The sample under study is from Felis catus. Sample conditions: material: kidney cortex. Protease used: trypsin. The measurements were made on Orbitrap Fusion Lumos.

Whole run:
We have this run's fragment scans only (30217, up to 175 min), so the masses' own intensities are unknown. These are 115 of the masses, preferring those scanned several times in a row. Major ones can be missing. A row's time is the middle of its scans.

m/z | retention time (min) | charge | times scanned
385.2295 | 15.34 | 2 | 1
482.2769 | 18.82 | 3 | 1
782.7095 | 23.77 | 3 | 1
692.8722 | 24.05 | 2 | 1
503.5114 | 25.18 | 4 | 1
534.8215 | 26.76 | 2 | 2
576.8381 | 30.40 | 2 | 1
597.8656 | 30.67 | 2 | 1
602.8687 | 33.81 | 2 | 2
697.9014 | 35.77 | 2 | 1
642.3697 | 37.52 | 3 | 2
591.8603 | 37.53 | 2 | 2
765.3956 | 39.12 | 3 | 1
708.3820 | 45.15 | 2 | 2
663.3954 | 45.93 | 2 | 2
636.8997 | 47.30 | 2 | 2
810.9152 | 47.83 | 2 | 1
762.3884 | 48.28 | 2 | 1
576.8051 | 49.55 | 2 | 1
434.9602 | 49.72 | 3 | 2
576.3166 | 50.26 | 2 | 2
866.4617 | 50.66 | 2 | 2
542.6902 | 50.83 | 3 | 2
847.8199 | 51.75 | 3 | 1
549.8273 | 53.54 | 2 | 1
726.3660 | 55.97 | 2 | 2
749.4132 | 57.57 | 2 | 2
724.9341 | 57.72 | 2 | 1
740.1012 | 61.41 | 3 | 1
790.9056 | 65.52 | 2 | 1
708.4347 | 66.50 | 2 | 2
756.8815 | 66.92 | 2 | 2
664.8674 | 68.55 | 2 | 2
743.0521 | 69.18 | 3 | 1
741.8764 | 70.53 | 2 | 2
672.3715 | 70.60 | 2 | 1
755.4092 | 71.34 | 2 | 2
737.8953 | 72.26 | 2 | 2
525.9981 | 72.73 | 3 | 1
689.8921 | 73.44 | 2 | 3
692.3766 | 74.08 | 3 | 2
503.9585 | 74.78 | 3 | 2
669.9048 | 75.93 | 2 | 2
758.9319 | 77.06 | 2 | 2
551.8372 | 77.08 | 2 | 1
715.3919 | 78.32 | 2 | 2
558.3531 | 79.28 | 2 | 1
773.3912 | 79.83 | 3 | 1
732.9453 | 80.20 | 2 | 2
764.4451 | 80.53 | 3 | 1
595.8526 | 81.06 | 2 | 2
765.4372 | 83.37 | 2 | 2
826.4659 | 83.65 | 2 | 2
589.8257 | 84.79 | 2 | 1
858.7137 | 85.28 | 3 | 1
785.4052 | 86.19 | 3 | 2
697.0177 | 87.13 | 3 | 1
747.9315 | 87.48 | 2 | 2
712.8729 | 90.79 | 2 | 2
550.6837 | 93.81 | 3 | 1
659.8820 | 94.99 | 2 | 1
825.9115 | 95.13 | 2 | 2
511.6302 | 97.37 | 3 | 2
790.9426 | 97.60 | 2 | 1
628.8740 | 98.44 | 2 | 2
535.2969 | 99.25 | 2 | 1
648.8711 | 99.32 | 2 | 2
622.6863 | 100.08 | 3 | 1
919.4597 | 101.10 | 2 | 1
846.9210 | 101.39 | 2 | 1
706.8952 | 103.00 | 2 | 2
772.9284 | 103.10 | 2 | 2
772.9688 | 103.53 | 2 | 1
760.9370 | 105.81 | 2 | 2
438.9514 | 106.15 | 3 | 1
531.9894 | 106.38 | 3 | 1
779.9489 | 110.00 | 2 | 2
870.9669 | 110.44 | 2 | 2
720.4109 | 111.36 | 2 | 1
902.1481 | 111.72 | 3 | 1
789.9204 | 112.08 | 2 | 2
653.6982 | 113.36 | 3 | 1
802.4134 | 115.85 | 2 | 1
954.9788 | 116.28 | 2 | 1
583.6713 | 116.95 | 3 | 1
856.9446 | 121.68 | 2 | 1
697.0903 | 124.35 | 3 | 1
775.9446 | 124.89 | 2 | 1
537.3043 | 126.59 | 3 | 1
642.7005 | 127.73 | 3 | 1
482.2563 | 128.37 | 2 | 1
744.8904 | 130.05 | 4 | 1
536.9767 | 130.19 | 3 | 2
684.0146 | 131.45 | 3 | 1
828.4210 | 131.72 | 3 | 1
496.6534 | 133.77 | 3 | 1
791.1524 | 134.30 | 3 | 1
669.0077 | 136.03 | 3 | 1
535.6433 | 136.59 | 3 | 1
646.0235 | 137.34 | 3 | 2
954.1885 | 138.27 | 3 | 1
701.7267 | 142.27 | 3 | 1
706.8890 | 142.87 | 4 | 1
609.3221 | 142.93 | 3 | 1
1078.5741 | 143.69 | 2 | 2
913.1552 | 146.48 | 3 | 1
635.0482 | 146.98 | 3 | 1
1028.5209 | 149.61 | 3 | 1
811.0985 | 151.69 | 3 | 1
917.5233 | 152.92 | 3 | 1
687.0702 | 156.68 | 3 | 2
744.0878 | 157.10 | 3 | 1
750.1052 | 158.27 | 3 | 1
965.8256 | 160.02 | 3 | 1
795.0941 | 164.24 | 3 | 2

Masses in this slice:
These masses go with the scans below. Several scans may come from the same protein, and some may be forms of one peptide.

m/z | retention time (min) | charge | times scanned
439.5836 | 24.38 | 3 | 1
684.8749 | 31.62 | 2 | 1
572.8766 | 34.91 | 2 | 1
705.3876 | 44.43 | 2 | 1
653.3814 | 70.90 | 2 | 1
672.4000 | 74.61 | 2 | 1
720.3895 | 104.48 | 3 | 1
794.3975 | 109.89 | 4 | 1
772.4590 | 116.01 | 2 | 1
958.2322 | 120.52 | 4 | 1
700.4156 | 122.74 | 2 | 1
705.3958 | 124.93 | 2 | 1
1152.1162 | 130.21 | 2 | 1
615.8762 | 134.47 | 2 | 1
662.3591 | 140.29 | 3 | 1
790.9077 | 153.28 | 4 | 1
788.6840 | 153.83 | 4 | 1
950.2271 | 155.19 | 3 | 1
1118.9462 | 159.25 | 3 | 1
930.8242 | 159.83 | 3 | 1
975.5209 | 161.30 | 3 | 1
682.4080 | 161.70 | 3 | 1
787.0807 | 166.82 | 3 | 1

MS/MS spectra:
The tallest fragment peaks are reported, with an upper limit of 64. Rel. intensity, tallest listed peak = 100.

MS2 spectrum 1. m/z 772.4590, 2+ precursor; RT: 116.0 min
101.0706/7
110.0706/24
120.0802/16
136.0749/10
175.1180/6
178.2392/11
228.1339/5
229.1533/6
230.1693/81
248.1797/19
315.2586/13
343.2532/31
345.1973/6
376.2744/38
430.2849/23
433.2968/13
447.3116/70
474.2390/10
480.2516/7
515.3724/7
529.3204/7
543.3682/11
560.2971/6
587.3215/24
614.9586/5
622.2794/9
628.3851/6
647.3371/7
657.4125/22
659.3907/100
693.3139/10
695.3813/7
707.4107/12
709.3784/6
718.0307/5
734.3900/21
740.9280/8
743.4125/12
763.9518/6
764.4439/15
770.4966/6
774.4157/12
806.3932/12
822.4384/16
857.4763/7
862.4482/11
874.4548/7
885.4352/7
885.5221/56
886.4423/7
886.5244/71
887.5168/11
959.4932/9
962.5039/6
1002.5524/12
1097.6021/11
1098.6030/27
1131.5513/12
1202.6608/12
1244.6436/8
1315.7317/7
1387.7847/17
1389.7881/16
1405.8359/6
Peak identities:
  376.2744 y1
  447.3116 y2
  659.3907 y4
  774.4157 y5
  343.2532 b1
  430.2849 b2
  543.3682 b3
  657.4125 b4
  770.4966 b5
  885.5221 b6
  1097.6021 b8
  315.2586 a1
  515.3724 a3
  230.1693 whole tag
Potential peptides:
1. [TMT6plex]-LSLNIDPDAK[TMT6plex] 0.99

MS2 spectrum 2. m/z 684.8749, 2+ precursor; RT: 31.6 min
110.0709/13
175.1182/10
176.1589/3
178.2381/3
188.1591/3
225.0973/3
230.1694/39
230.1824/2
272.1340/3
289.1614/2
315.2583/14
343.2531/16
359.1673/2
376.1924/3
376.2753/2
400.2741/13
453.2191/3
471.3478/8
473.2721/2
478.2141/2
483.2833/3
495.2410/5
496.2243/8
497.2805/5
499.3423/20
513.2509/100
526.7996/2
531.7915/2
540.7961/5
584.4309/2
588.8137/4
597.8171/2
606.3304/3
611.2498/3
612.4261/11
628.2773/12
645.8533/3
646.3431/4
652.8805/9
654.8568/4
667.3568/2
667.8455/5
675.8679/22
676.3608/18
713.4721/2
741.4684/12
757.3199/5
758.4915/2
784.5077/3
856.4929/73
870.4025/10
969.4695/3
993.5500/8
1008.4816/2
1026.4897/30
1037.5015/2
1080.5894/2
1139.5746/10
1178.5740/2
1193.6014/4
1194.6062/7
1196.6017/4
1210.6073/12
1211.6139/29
Peak identities:
  175.1182 y1
  289.1614 y2
  376.1924 y3
  513.2509 y4
  628.2773 y5
  757.3199 y6
  870.4025 y7
  969.4695 y8
  1026.4897 y9
  343.2531 b1
  400.2741 b2
  499.3423 b3
  612.4261 b4
  741.4684 b5
  856.4929 b6
  993.5500 b7
  497.2805 b7++
  1080.5894 b8
  540.7961 b8++
  597.8171 b9++
  272.1340 y2-NH3
  359.1673 y3-NH3
  495.2410 y4-H2O
  496.2243 y4-NH3
  611.2498 y5-NH3
  1008.4816 y9-H2O
  531.7915 b8-H2O++
  588.8137 b9-H2O++
  315.2583 a1
  471.3478 a3
  584.4309 a4
  713.4721 a5
  675.8679 precursor-H2O++
  676.3608 precursor-NH3++
  225.0973 int HS
  110.0709 Imm-H
  230.1694 whole tag
Potential peptides:
1. [TMT6plex]-LGVIEDHSNR 0.99

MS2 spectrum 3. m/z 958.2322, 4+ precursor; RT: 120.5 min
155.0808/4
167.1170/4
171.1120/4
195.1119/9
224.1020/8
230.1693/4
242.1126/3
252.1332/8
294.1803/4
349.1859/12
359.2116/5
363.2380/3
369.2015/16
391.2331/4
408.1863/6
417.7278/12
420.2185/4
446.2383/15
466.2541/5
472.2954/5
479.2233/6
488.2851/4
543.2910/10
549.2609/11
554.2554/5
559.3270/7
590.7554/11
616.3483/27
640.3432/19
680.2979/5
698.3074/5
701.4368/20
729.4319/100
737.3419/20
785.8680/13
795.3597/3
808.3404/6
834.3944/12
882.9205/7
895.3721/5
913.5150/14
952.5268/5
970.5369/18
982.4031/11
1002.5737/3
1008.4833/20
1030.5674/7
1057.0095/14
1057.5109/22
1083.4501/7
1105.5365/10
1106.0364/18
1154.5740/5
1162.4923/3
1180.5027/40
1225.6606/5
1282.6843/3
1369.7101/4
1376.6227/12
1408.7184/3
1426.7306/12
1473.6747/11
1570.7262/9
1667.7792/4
Peak identities:
  420.2185 y4
  549.2609 y5
  808.3404 y8
  895.3721 y9
  982.4031 y10
  1083.4501 y11
  1180.5027 y12
  590.7554 y12++
  1376.6227 y14
  1473.6747 y15
  737.3419 y15++
  1570.7262 y16
  785.8680 y16++
  1667.7792 y17
  834.3944 y17++
  882.9205 y18++
  1008.4833 y21++
  1057.0095 y22++
  1105.5365 y23++
  359.2116 b1
  472.2954 b2
  559.3270 b3
  616.3483 b4
  729.4319 b5
  913.5150 b7
  970.5369 b8
  1225.6606 b11
  1282.6843 b12
  1369.7101 b13
  1426.7306 b14
  1162.4923 y12-H2O
  680.2979 y14-NH3++
  952.5268 b8-H2O
  1408.7184 b14-H2O
  701.4368 a5
  155.0808 int GP
  167.1170 int PP-CO
  171.1120 int GL
  195.1119 int PP
  224.1020 int PSG-H2O
  242.1126 int PSG
  252.1332 int GPP
  294.1803 int PPV
  349.1859 int GPPP
  391.2331 int PPPV
  446.2383 int PPPPG
  488.2851 int PPPPV
  543.2910 int PPPPPG
  230.1693 whole tag
  1057.5109 y22++ iso1
  1106.0364 y23++ iso1
Potential peptides:
1. [TMT6plex]-ELSGLPSGPSAGSGPPPPPPGPPPPPVPTSSGSDESASR 0.99

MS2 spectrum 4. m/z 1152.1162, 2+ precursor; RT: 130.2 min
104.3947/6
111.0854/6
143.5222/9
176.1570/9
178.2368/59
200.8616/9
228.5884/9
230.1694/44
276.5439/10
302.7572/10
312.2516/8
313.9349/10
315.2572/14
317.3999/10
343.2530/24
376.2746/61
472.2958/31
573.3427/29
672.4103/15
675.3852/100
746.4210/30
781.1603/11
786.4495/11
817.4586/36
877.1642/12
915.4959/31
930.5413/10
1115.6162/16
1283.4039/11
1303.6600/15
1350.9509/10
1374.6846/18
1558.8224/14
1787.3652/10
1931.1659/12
Peak identities:
  376.2746 y1
  675.3852 y4
  746.4210 y5
  817.4586 y6
  930.5413 y7
  1115.6162 y9
  343.2530 b1
  472.2958 b2
  573.3427 b3
  672.4103 b4
  786.4495 b5
  915.4959 b6
  315.2572 a1
  230.1694 whole tag
Potential peptides:
1. [TMT6plex]-IETVNESWNALAAPSDK[TMT6plex] 0.99

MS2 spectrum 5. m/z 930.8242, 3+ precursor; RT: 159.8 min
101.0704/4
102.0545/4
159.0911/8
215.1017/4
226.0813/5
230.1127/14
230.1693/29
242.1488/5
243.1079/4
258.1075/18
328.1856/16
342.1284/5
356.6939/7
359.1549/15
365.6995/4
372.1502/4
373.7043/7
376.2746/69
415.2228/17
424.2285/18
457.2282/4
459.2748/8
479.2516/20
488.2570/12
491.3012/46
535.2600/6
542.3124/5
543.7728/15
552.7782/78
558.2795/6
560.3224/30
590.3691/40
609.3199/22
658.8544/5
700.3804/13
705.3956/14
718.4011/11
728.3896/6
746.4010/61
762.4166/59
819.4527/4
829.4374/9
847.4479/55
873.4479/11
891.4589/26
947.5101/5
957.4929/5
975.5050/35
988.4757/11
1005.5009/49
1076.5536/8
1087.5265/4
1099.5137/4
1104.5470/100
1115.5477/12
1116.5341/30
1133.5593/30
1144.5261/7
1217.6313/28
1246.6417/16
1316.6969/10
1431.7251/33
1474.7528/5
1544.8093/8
Peak identities:
  376.2746 y1
  491.3012 y2
  590.3691 y3
  705.3956 y4
  762.4166 y5
  891.4589 y6
  1005.5009 y7
  1133.5593 y8
  1246.6417 y9
  1474.7528 y11
  459.2748 b3
  560.3224 b4
  746.4010 b5
  847.4479 b6
  975.5050 b7
  1104.5470 b8
  1217.6313 b9
  1316.6969 b10
  1431.7251 b11
  1544.8093 b12
  873.4479 y6-H2O
  988.4757 y7-NH3
  1115.5477 y8-H2O
  1116.5341 y8-NH3
  558.2795 y8-H2O++
  542.3124 b4-H2O
  728.3896 b5-H2O
  829.4374 b6-H2O
  957.4929 b7-H2O
  1087.5265 b8-NH3
  718.4011 a5
  819.4527 a6
  947.5101 a7
  1076.5536 a8
  215.1017 int VD
  230.1127 int TQ
  242.1488 int IQ
  243.1079 int QN
  258.1075 int QE
  328.1856 int IVD
  359.1549 int TQE
  372.1502 int QNE
  457.2282 int EIVD
  101.0704 Imm-Q
  102.0545 Imm-E
  159.0911 Imm-W
  230.1693 whole tag
Potential peptides:
1. [TMT6plex]-AGTTWTQEIVDLIQNEGDVDK[TMT6plex] 0.99

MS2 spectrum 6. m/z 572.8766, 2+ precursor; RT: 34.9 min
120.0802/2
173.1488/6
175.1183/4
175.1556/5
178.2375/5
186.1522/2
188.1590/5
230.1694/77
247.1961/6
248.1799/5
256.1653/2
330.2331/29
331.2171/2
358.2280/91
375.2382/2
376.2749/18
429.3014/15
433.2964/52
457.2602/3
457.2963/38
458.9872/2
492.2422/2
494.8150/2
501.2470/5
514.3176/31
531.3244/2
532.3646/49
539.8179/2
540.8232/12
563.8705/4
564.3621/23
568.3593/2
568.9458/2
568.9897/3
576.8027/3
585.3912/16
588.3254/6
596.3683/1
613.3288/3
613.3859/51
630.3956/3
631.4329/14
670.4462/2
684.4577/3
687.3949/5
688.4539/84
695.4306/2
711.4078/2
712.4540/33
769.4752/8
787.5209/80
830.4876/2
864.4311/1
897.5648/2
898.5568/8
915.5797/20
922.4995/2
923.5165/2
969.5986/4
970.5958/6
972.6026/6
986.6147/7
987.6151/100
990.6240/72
Peak identities:
  376.2749 y1
  433.2964 y2
  532.3646 y3
  631.4329 y4
  688.4539 y5
  787.5209 y6
  358.2280 b1
  457.2963 b2
  514.3176 b3
  613.3859 b4
  712.4540 b5
  769.4752 b6
  695.4306 b5-NH3
  330.2331 a1
  429.3014 a2
  585.3912 a4
  684.4577 a5
  563.8705 precursor-H2O++
  564.3621 precursor-NH3++
  256.1653 int VGV
  230.1694 whole tag
Potential peptides:
1. [TMT6plex]-QVGVVGK[TMT6plex] 0.99

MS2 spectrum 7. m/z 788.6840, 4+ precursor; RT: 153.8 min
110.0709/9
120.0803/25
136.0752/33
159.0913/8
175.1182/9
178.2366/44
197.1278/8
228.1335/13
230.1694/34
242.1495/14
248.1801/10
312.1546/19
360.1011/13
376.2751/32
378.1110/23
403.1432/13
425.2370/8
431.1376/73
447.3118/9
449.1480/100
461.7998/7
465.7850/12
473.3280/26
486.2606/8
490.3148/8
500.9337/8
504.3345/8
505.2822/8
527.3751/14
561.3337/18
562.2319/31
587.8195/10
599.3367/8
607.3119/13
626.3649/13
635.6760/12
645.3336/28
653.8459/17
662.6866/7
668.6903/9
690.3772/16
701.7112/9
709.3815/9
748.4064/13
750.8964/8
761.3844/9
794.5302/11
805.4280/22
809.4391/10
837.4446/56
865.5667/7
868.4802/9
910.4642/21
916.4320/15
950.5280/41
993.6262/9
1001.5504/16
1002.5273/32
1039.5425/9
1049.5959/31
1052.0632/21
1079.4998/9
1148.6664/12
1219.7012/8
Peak identities:
  175.1182 y1
  561.3337 y5
  690.3772 y6
  837.4446 y7
  950.5280 y8
  1049.5959 y9
  1148.6664 y10
  1219.7012 y11
  709.3815 b8++
  809.4391 b10++
  910.4642 b12++
  607.3119 b12+++
  1002.5273 b14++
  668.6903 b14+++
  1052.0632 b15++
  701.7112 b15+++
  750.8964 b9-H2O++
  360.1011 int DED
  120.0803 Imm-F
  230.1694 whole tag
Potential peptides:
1. VK[TMT6plex]EDEDDK[TMT6plex]TVSDLAVVLFETATLR 0.90

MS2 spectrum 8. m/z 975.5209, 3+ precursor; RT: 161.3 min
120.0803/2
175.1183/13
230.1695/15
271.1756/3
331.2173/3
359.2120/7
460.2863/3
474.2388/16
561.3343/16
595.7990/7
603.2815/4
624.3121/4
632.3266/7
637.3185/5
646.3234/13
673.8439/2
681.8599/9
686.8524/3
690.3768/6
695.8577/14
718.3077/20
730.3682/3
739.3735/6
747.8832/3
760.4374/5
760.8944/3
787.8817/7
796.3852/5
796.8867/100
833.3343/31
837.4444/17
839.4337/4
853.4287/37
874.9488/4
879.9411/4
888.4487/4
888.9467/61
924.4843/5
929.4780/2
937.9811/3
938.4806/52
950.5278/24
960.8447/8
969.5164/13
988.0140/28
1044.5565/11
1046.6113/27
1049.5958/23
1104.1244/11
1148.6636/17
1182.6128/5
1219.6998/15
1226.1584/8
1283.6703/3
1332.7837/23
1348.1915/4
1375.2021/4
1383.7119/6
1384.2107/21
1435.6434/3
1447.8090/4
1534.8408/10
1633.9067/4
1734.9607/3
Against scan 7, the neutral mass is about 227.17 Da lighter. Recurring here: that scan's y1, y5, y6, y7, y8, y9, y10 and y11. Shifted by that mass, divided by the ion's charge: that scan's b8++ to 595.7990 (b6++ here), b10++ to 695.8577 (b8++ here), b12++ to 796.8867 (b10++ here), b14++ to 888.9467 (b12++ here), b15++ to 938.4806 (b13++ here).
Peak identities:
  175.1183 y1
  460.2863 y4
  561.3343 y5
  690.3768 y6
  837.4444 y7
  950.5278 y8
  1049.5958 y9
  1148.6636 y10
  1219.6998 y11
  1332.7837 y12
  1447.8090 y13
  1534.8408 y14
  1633.9067 y15
  1734.9607 y16
  1046.6113 y17++
  1104.1244 y18++
  1226.1584 y20++
  1283.6703 y21++
  359.2120 b1
  474.2388 b2
  603.2815 b3
  718.3077 b4
  833.3343 b5
  595.7990 b6++
  646.3234 b7++
  695.8577 b8++
  739.3735 b9++
  796.8867 b10++
  853.4287 b11++
  888.9467 b12++
  938.4806 b13++
  988.0140 b14++
  1044.5565 b15++
  1182.6128 b17++
  271.1756 y2-NH3
  637.3185 b7-H2O++
  686.8524 b8-H2O++
  730.3682 b9-H2O++
  787.8817 b10-H2O++
  879.9411 b12-H2O++
  929.4780 b13-H2O++
  331.2173 a1
  969.5164 precursor-H2O+++
  120.0803 Imm-F
  230.1695 whole tag
Potential peptides:
1. [TMT6plex]-EDEDDK[TMT6plex]TVSDLAVVLFETATLR 0.99

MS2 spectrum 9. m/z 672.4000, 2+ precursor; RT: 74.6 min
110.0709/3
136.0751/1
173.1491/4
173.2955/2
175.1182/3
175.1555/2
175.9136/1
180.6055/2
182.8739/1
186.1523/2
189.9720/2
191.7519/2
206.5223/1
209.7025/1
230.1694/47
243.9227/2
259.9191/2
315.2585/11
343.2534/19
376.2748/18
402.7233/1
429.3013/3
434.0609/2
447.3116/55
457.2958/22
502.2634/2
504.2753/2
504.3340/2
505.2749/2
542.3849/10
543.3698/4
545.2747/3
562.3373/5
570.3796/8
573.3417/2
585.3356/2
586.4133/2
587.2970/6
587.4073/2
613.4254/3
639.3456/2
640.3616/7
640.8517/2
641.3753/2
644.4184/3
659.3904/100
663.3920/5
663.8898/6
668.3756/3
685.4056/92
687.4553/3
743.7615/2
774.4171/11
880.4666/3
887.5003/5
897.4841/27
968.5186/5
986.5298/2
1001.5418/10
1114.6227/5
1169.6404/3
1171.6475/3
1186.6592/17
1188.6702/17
Compared with scan 1, this peptide measures about 200.12 Da lighter. Recurring here: scan 1's b1, y1, y2, y4 and y5. Shifted by that mass: that scan's b4 to 457.2958 (b2 here), b5 to 570.3796 (b3 here), b6 to 685.4056 (b4 here), b8 to 897.4841 (b6 here).
Peak identities:
  376.2748 y1
  447.3116 y2
  562.3373 y3
  659.3904 y4
  774.4171 y5
  887.5003 y6
  1001.5418 y7
  343.2534 b1
  457.2958 b2
  570.3796 b3
  685.4056 b4
  897.4841 b6
  968.5186 b7
  641.3753 y4-H2O
  668.3756 b4-NH3
  880.4666 b6-NH3
  315.2585 a1
  429.3013 a2
  542.3849 a3
  663.3920 precursor-H2O++
  663.8898 precursor-NH3++
  230.1694 whole tag
Potential peptides:
1. [TMT6plex]-LNIDPDAK[TMT6plex] 0.99

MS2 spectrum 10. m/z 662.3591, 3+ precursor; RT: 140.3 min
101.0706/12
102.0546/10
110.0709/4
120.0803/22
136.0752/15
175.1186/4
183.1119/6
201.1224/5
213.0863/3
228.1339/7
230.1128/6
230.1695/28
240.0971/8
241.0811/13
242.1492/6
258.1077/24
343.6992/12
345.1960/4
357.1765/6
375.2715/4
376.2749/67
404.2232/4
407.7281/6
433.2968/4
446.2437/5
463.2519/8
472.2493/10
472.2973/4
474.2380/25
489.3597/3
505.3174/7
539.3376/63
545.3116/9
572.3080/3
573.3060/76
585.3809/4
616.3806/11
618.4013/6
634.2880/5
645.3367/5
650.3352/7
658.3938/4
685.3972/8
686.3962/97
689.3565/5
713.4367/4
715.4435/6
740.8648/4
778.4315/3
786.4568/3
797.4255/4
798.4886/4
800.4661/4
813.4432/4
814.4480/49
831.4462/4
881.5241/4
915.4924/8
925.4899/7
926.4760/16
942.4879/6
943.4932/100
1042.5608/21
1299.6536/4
Peak identities:
  376.2749 y1
  539.3376 y2
  650.3352 y8++
  345.1960 b1
  474.2380 b2
  573.3060 b3
  686.3962 b4
  814.4480 b5
  943.4932 b6
  1042.5608 b7
  1299.6536 b9
  463.2519 y5-H2O++
  797.4255 b5-NH3
  925.4899 b6-H2O
  446.2437 a2
  545.3116 a3
  658.3938 a4
  786.4568 a5
  915.4924 a6
  228.1339 int VQ
  230.1128 int QE-CO
  240.0971 int QE-H2O
  242.1492 int IQ
  258.1077 int QE
  357.1765 int QEV
  101.0706 Imm-Q
  102.0546 Imm-E
  120.0803 Imm-F
  136.0752 Imm-Y
  230.1695 whole tag
Potential peptides:
1. [TMT6plex]-DEVIQEVQEFYK[TMT6plex] 0.99

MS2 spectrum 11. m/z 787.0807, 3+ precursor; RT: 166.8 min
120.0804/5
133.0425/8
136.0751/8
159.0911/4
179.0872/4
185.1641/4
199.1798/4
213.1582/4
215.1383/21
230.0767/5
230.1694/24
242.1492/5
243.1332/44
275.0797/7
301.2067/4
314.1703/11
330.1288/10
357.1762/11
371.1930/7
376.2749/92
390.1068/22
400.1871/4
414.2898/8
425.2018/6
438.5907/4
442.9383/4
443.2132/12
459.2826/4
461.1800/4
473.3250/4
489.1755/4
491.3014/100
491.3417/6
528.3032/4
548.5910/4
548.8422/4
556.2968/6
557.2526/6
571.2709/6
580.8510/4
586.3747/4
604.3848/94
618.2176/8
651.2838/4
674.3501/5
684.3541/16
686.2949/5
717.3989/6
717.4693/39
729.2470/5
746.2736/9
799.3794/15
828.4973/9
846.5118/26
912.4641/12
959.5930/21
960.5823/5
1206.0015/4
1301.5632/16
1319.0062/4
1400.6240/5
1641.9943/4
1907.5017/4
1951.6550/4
Peak identities:
  376.2749 y1
  491.3014 y2
  604.3848 y3
  717.4693 y4
  846.5118 y5
  959.5930 y6
  243.1332 b2
  314.1703 b3
  443.2132 b4
  556.2968 b5
  684.3541 b6
  799.3794 b7
  912.4641 b8
  1301.5632 b11
  1400.6240 b12
  586.3747 y3-H2O
  828.4973 y5-H2O
  425.2018 b4-H2O
  215.1383 a2
  528.3032 a5
  185.1641 int VL-CO
  213.1582 int VL
  230.0767 int ND
  242.1492 int LQ
  275.0797 int C[Carbamidomethyl]N
  330.1288 int EAE
  357.1762 int LQD
  371.1930 int ELQ
  390.1068 int C[Carbamidomethyl]ND
  489.1755 int C[Carbamidomethyl]NDV
  133.0425 Imm-C(cam)
  230.1694 whole tag
Potential peptides:
1. IEAELQDIC[Carbamidomethyl]NDVLELLDK[TMT6plex] 0.99

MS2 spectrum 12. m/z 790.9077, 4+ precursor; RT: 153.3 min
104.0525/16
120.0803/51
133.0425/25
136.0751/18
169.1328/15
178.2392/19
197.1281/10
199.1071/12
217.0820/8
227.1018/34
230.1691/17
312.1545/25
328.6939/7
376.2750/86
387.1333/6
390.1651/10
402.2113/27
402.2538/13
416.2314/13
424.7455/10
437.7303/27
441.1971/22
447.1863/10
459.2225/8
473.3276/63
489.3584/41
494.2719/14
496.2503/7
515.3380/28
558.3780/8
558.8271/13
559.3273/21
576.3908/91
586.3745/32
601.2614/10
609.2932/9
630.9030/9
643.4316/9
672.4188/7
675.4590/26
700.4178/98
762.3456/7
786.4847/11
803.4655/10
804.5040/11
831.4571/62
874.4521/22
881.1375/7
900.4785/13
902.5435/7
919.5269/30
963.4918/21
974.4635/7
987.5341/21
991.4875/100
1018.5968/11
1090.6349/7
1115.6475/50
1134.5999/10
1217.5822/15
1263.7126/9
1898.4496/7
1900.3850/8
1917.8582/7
Peak identities:
  376.2750 y1
  489.3584 y2
  576.3908 y3
  675.4590 y4
  804.5040 y5
  919.5269 y6
  1018.5968 y7
  1115.6475 y8
  402.2538 b2
  515.3380 b3
  586.3745 b4
  700.4178 b5
  831.4571 b6
  991.4875 b7
  1217.5822 b9
  558.3780 y3-H2O
  786.4847 y5-H2O
  974.4635 b7-NH3
  672.4188 a5
  803.4655 a6
  963.4918 a7
  169.1328 int PV-CO
  197.1281 int PV
  199.1071 int PE-CO
  227.1018 int PE
  312.1545 int PVD
  387.1333 int C[Carbamidomethyl]PE
  390.1651 int PEY
  441.1971 int PVDE
  447.1863 int PEYG
  459.2225 int FPVD
  104.0525 Imm-M
  120.0803 Imm-F
  133.0425 Imm-C(cam)
  136.0751 Imm-Y
  230.1691 whole tag
Potential peptides:
1. [TMT6plex]-ATIANMC[Carbamidomethyl]PEYGATAAFFPVDEVSIK[TMT6plex] 0.99
Likely also present: [TMT6plex]-TLDPM[Oxidation]AIFFTSGTTGLPK[TMT6plex], 3+, precursor 791.10. Ions: y2 473.3276, b3 559.3273, y4 643.4316, b6 874.4521, y7 902.5435, b7 987.5341, y9 1090.6349, b8 1134.5999

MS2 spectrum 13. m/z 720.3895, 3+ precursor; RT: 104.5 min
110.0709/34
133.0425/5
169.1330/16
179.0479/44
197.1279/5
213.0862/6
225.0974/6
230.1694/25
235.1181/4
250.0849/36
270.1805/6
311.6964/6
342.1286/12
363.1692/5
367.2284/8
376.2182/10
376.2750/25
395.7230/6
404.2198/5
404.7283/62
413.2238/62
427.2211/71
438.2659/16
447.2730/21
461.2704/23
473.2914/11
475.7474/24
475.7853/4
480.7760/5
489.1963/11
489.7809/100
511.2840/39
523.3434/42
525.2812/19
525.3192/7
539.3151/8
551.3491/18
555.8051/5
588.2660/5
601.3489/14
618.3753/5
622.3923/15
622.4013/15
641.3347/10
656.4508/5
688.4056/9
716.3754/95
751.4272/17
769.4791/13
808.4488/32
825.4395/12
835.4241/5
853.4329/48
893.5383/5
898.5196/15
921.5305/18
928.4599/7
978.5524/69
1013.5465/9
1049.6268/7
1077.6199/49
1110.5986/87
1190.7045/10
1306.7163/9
Peak identities:
  376.2750 y1
  523.3434 y2
  769.4791 y4
  898.5196 y5
  1013.5465 y6
  1110.5986 y7
  555.8051 y7++
  1306.7163 y9
  473.2914 b3
  601.3489 b4
  716.3754 b5
  853.4329 b6
  427.2211 b6++
  475.7474 b7++
  525.2812 b8++
  835.4241 b6-H2O
  825.4395 a6
  342.1286 int PDE
  489.1963 int PDEF
  588.2660 int PDEFV
  110.0709 Imm-H
  230.1694 whole tag
Potential peptides:
1. [TMT6plex]-SGVQDHPVPDEFVFK[TMT6plex] 0.99

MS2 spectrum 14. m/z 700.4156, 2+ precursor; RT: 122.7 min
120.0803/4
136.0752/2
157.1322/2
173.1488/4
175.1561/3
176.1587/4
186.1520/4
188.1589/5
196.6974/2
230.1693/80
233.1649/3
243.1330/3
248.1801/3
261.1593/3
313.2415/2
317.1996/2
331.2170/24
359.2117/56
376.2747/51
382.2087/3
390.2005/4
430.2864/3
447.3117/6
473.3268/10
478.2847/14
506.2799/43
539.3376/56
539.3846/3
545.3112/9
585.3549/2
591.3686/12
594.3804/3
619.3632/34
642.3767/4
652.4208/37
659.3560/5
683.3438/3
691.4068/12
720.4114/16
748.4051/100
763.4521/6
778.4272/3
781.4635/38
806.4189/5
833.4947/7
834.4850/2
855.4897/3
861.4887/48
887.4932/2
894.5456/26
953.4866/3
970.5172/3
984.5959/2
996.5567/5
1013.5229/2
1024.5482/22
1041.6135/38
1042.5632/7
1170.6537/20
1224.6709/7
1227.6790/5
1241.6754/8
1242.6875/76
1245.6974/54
Peak identities:
  376.2747 y1
  539.3376 y2
  652.4208 y3
  781.4635 y4
  894.5456 y5
  1041.6135 y6
  359.2117 b1
  506.2799 b2
  619.3632 b3
  748.4051 b4
  861.4887 b5
  1024.5482 b6
  763.4521 y4-H2O
  331.2170 a1
  478.2847 a2
  591.3686 a3
  720.4114 a4
  833.4947 a5
  996.5567 a6
  691.4068 precursor-H2O++
  233.1649 int FL-CO
  243.1330 int LE
  261.1593 int FL
  390.2005 int FLE
  120.0803 Imm-F
  136.0752 Imm-Y
  230.1693 whole tag
Potential peptides:
1. [TMT6plex]-EFLEIYK[TMT6plex] 0.99
Likely also present: [TMT6plex]-SLDNFFAK[TMT6plex], 2+, precursor 700.40. Ions: b2 430.2864, y2 447.3117, b3 545.3112, y3 594.3804, b4 659.3560, b5 806.4189, y5 855.4897, b6 953.4866, y6 970.5172

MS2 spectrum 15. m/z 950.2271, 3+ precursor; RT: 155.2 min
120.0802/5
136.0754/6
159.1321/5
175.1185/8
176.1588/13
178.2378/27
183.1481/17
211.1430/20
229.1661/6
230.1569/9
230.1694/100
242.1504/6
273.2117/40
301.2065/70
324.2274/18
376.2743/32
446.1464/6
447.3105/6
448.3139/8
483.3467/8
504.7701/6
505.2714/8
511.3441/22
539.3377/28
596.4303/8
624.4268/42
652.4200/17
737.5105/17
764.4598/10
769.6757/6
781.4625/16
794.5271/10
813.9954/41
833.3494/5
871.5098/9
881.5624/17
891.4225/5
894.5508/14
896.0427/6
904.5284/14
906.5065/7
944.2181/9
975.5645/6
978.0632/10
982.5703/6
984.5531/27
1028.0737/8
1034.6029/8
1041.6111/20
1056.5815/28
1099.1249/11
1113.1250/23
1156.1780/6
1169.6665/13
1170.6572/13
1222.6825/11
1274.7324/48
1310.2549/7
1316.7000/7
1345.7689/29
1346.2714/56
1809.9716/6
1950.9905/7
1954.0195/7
Against scan 14, the neutral mass is about 1448.84 Da heavier. Shared peaks include scan 14's y1, y2, y3, y4, y5 and y6.
Peak identities:
  376.2743 y1
  539.3377 y2
  652.4200 y3
  781.4625 y4
  894.5508 y5
  1041.6111 y6
  1170.6572 y7
  764.4598 y8++
  813.9954 y9++
  871.5098 y10++
  984.5531 y12++
  1028.0737 y13++
  1056.5815 y14++
  1113.1250 y15++
  1169.6665 y16++
  1274.7324 y18++
  301.2065 b1
  511.3441 b3
  624.4268 b4
  737.5105 b5
  794.5271 b6
  881.5624 b7
  1222.6825 b10
  904.5284 b13++
  978.0632 b14++
  1034.6029 b15++
  1099.1249 b16++
  273.2117 a1
  483.3467 a3
  596.4303 a4
  944.2181 precursor-H2O+++
  183.1481 int PI-CO
  211.1430 int PI
  324.2274 int PII
  120.0802 Imm-F
  136.0754 Imm-Y
  230.1694 whole tag
Potential peptides:
1. [TMT6plex]-APIILGSPEDVK[TMT6plex]EFLEIYK[TMT6plex] 0.99

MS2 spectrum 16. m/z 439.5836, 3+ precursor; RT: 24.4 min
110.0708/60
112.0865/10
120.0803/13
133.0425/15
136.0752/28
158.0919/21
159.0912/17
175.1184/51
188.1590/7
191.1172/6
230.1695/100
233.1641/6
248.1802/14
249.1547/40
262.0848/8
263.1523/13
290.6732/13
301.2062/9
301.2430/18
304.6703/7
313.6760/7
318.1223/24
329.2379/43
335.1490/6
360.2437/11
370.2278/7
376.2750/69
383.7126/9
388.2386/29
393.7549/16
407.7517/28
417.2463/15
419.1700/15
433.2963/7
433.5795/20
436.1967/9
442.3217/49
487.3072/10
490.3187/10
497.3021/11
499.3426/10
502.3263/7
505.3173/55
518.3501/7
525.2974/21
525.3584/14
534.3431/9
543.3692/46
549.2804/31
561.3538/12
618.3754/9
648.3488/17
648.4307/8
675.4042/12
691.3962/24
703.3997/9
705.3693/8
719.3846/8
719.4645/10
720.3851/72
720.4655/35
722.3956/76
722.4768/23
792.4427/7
Peak identities:
  376.2750 y1
  505.3173 y2
  691.3962 y3
  792.4427 y4
  388.2386 b2
  525.2974 b3
  263.1523 b3++
  313.6760 b4++
  487.3072 y2-H2O
  370.2278 b2-H2O
  304.6703 b4-H2O++
  360.2437 a2
  497.3021 a3
  433.5795 precursor-H2O+++
  110.0708 Imm-H
  159.0912 Imm-W
  230.1695 whole tag
Potential peptides:
1. [TMT6plex]-GTHTWEK[TMT6plex] 0.98

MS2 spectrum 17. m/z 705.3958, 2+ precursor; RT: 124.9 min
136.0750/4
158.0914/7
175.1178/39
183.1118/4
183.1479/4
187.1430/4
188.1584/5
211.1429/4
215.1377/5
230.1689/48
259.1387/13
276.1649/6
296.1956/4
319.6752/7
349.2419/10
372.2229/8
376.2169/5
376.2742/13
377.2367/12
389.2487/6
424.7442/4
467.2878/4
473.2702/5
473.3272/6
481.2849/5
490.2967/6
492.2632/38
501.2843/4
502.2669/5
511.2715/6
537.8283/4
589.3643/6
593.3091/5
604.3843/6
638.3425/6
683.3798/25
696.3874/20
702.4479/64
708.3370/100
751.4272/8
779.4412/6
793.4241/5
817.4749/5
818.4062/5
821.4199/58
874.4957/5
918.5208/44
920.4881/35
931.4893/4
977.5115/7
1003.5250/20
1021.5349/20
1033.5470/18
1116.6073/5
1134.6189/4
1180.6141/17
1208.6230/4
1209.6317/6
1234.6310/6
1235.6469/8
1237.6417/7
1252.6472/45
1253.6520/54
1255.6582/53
Peak identities:
  175.1178 y1
  276.1649 y2
  389.2487 y3
  490.2967 y4
  589.3643 y5
  702.4479 y6
  817.4749 y7
  918.5208 y8
  1033.5470 y9
  377.2367 b1
  492.2632 b2
  593.3091 b3
  708.3370 b4
  821.4199 b5
  920.4881 b6
  1021.5349 b7
  1134.6189 b8
  158.0914 y1-NH3
  259.1387 y2-NH3
  372.2229 y3-NH3
  473.2702 y4-NH3
  1003.5250 b7-H2O
  1116.6073 b8-H2O
  349.2419 a1
  793.4241 a5
  696.3874 precursor-H2O++
  187.1430 int TL-CO
  215.1377 int TL
  230.1689 whole tag
Potential peptides:
1. [TMT6plex]-FDTDIVTLTR 0.99

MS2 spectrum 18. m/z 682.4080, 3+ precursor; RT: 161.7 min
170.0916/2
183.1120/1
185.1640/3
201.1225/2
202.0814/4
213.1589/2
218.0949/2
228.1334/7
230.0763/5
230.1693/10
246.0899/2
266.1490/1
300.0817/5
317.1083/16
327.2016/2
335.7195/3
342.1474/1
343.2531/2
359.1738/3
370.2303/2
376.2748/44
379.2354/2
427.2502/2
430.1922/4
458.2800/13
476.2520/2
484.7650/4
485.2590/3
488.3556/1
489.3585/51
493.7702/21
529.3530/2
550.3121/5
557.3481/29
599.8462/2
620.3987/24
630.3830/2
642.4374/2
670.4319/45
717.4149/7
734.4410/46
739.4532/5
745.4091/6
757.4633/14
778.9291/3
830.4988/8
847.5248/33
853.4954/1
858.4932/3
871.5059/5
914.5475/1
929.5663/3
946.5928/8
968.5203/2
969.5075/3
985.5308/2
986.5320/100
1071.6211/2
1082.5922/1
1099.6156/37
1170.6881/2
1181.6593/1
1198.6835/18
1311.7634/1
Peak identities:
  376.2748 y1
  489.3585 y2
  620.3987 y3
  734.4410 y4
  847.5248 y5
  946.5928 y6
  343.2531 b1
  458.2800 b2
  557.3481 b3
  670.4319 b4
  757.4633 b5
  871.5059 b6
  986.5320 b7
  1099.6156 b8
  1198.6835 b9
  1311.7634 b10
  717.4149 y4-NH3
  830.4988 y5-NH3
  929.5663 y6-NH3
  739.4532 b5-H2O
  853.4954 b6-H2O
  968.5203 b7-H2O
  969.5075 b7-NH3
  1082.5922 b8-NH3
  1181.6593 b9-NH3
  529.3530 a3
  642.4374 a4
  1071.6211 a8
  1170.6881 a9
  183.1120 int LS-H2O
  185.1640 int VL-CO
  201.1225 int LS
  202.0814 int SN
  213.1589 int VL
  218.0949 int NM-CO
  228.1334 int IN
  230.0763 int ND
  246.0899 int NM
  317.1083 int SND
  327.2016 int VIN
  359.1738 int INM
  430.1922 int LSND
  230.1693 whole tag
Potential peptides:
1. [TMT6plex]-LDVLSNDLVINMLK[TMT6plex] 0.99

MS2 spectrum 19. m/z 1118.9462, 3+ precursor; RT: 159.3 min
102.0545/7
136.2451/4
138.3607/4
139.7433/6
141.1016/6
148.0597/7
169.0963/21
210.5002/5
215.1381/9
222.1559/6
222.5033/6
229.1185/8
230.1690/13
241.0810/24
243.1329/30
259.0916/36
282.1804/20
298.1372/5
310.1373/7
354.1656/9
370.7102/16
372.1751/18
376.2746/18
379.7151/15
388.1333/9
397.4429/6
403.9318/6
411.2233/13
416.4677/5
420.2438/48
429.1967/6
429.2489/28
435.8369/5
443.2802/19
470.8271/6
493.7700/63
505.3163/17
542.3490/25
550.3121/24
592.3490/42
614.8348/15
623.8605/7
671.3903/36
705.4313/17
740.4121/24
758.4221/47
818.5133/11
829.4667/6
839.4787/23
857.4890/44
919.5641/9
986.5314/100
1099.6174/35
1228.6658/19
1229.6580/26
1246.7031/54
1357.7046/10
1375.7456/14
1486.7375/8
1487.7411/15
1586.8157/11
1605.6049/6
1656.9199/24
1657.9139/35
Peak identities:
  376.2746 y1
  505.3163 y2
  592.3490 y3
  705.4313 y4
  818.5133 y5
  919.5641 y6
  1246.7031 y9
  623.8605 y9++
  1375.7456 y10
  1656.9199 y13
  443.2802 b3
  542.3490 b4
  671.3903 b5
  758.4221 b6
  857.4890 b7
  986.5314 b8
  1099.6174 b9
  1228.6658 b10
  1357.7046 b11
  1486.7375 b12
  740.4121 b6-H2O
  839.4787 b7-H2O
  141.1016 int PA-CO
  169.0963 int PA
  215.1381 int TL
  229.1185 int VE
  241.0810 int EE-H2O
  243.1329 int EL
  259.0916 int EE
  282.1804 int IPA
  354.1656 int ELE-H2O
  372.1751 int ELE
  388.1333 int EEE
  411.2233 int PALE
  429.1967 int PTET
  102.0545 Imm-E
  230.1690 whole tag
  1657.9139 y13 iso1
Potential peptides:
1. [TMT6plex]-AAAVESVELEEEVIPALEPTETLLSEK[TMT6plex] 0.99

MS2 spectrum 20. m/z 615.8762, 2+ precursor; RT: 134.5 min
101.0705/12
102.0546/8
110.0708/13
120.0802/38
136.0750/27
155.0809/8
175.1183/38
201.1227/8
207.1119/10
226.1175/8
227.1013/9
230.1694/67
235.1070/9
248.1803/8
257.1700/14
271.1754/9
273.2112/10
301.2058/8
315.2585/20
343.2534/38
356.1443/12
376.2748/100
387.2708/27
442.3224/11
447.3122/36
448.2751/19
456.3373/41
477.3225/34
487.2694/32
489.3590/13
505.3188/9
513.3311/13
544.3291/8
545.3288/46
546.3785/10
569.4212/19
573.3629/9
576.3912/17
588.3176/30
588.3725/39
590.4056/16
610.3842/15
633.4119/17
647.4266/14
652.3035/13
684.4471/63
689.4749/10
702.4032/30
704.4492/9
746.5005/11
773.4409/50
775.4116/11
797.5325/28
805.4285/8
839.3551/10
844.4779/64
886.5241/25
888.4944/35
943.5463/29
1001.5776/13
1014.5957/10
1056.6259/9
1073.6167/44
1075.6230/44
Peak identities:
  175.1183 y1
  387.2708 y3
  775.4116 y6
  888.4944 y7
  343.2534 b1
  456.3373 b2
  569.4212 b3
  844.4779 b5
  943.5463 b6
  1056.6259 b7
  271.1754 y2-NH3
  315.2585 a1
  230.1694 whole tag
Potential peptides:
1. [TMT6plex]-ILLC[Carbamidomethyl]DVLR 0.99

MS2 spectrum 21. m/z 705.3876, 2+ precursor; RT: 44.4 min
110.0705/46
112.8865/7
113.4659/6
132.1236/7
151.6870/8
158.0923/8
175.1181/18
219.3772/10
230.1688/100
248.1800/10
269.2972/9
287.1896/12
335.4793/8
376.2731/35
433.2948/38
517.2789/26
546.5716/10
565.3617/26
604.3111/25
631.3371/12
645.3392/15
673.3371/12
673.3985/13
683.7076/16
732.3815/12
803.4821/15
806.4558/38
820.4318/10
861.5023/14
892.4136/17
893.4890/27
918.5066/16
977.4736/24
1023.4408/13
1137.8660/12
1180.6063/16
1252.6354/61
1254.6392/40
Peak identities:
  376.2731 y1
  433.2948 y2
  806.4558 y5
  893.4890 y6
  287.1896 b1
  517.2789 b3
  604.3111 b4
  977.4736 b7
  230.1688 whole tag
Potential peptides:
1. [TMT6plex]-GTESPFEGK[TMT6plex] 0.99

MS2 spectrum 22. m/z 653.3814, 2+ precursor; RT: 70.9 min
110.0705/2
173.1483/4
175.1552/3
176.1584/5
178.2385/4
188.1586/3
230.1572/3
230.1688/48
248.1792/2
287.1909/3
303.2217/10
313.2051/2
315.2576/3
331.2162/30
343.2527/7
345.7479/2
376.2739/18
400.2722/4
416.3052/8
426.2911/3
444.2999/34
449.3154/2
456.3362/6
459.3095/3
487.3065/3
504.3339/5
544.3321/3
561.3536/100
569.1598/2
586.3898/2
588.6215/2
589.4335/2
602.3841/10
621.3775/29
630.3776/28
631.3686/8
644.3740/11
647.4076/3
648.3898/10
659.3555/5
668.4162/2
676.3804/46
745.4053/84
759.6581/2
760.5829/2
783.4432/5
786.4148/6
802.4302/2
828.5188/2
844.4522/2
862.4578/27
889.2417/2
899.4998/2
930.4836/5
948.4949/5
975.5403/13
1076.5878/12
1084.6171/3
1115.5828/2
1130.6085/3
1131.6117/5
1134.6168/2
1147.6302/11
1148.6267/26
Peak identities:
  376.2739 y1
  504.3339 y2
  561.3536 y3
  676.3804 y4
  862.4578 y5
  975.5403 y6
  331.2162 b1
  444.2999 b2
  630.3776 b3
  745.4053 b4
  802.4302 b5
  930.4836 b6
  487.3065 y2-NH3
  544.3321 y3-NH3
  659.3555 y4-NH3
  426.2911 b2-H2O
  303.2217 a1
  416.3052 a2
  602.3841 a3
  644.3740 precursor-H2O++
  230.1688 whole tag
Potential peptides:
1. [TMT6plex]-TLWN[Deamidated]GQK[TMT6plex] 0.99

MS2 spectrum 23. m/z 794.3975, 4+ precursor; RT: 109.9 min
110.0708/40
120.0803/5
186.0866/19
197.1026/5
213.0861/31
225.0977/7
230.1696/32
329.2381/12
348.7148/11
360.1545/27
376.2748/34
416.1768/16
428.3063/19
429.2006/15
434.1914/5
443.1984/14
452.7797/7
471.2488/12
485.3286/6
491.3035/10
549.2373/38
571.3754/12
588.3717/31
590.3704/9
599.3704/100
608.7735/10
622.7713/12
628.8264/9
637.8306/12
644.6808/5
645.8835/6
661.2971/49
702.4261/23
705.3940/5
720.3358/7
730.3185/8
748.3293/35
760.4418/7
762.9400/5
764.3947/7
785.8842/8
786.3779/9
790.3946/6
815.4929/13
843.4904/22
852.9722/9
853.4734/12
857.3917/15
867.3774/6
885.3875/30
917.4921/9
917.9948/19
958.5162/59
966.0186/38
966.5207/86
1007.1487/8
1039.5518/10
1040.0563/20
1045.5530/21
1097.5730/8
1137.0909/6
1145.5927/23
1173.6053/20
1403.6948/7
Peak identities:
  376.2748 y1
  491.3035 y2
  590.3704 y3
  705.3940 y4
  588.3717 y6++
  645.8835 y7++
  702.4261 y8++
  852.9722 y11++
  917.4921 y12++
  966.0186 y13++
  1039.5518 y14++
  1145.5927 y16++
  661.2971 b5
  748.3293 b6
  885.3875 b7
  443.1984 b7++
  549.2373 b9++
  622.7713 b10++
  730.3185 b6-H2O
  867.3774 b7-H2O
  434.1914 b7-H2O++
  720.3358 a6
  857.3917 a7
  360.1545 int PDF
  110.0708 Imm-H
  120.0803 Imm-F
  230.1696 whole tag
  853.4734 y11++ iso1
  917.9948 y12++ iso1
  966.5207 y13++ iso1
  1040.0563 y14++ iso1
Potential peptides:
1. [TMT6plex]-DGSGDSHPDFPEDADIDLK[TMT6plex]DVDK[TMT6plex] 0.99

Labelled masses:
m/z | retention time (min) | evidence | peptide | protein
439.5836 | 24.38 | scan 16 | [TMT6plex]-GTHTWEK[TMT6plex] | COQ3
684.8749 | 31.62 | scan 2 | [TMT6plex]-LGVIEDHSNR | HSP90B1
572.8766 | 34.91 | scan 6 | [TMT6plex]-QVGVVGK[TMT6plex] | ACO1
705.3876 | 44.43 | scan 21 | [TMT6plex]-GTESPFEGK[TMT6plex] | MAP1B
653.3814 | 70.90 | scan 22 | [TMT6plex]-TLWN[Deamidated]GQK[TMT6plex] | CAP1
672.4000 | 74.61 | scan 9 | [TMT6plex]-LNIDPDAK[TMT6plex] | HSP90B1
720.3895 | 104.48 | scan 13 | [TMT6plex]-SGVQDHPVPDEFVFK[TMT6plex] | COQ3
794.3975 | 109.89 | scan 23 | [TMT6plex]-DGSGDSHPDFPEDADIDLK[TMT6plex]DVDK[TMT6plex] | PPID
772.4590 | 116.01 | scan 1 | [TMT6plex]-LSLNIDPDAK[TMT6plex] | HSP90B1
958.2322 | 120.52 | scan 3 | [TMT6plex]-ELSGLPSGPSAGSGPPPPPPGPPPPPVPTSSGSDESASR | CAP1
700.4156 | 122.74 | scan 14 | [TMT6plex]-EFLEIYK[TMT6plex] | FBP1
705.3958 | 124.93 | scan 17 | [TMT6plex]-FDTDIVTLTR | FBP1
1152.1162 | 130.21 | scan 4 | [TMT6plex]-IETVNESWNALAAPSDK[TMT6plex] | ACO1
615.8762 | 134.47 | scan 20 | [TMT6plex]-ILLC[Carbamidomethyl]DVLR | PLCD1
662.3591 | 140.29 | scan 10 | [TMT6plex]-DEVIQEVQEFYK[TMT6plex] | CD9
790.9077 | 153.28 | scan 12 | [TMT6plex]-ATIANMC[Carbamidomethyl]PEYGATAAFFPVDEVSIK[TMT6plex] | ACO1
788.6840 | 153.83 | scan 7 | VK[TMT6plex]EDEDDK[TMT6plex]TVSDLAVVLFETATLR | HSP90B1
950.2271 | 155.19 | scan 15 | [TMT6plex]-APIILGSPEDVK[TMT6plex]EFLEIYK[TMT6plex] | FBP1
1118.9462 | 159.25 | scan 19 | [TMT6plex]-AAAVESVELEEEVIPALEPTETLLSEK[TMT6plex] | BCL2L13
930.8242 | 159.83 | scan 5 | [TMT6plex]-AGTTWTQEIVDLIQNEGDVDK[TMT6plex] | SULT1C4
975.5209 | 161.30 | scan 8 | [TMT6plex]-EDEDDK[TMT6plex]TVSDLAVVLFETATLR | HSP90B1
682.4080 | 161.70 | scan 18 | [TMT6plex]-LDVLSNDLVINMLK[TMT6plex] | FBP1
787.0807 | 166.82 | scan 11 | IEAELQDIC[Carbamidomethyl]NDVLELLDK[TMT6plex] | YWHAB

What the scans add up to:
- Scans 1, 2, 7, 8 and 9: 5 peptides of Histidine kinase/HSP90-like ATPase domain-containing protein (HSP90B1, A0ABI7Y6V5). These scans cover residues 410-419, 617-640 and 661-670 of its 720 residues.
- Scans 3 and 22: 2 peptides of Adenylyl cyclase-associated protein (CAP1, A0ABI8AJ08). These scans cover residues 220-258 and 463-469 of its 479 residues.
- Scans 4, 6 and 12: 3 peptides of Iron-responsive element-binding protein 1 (ACO1, A0ABI7X6T6). These scans cover residues 270-276, 294-318 and 649-665 of its 922 residues.
- Scans 13 and 16: 2 peptides of Ubiquinone biosynthesis O-methyltransferase, mitochondrial (COQ3, A0ABI7WVA4). These scans cover residues 219-225 and 275-289 of its 311 residues.
- Scans 14, 15, 17 and 18: 4 peptides of Fructose-1,6-bisphosphatase 1 (FBP1, A0ABI7WF20). These scans cover residues 7-16, 74-87 and 315-333 of its 338 residues.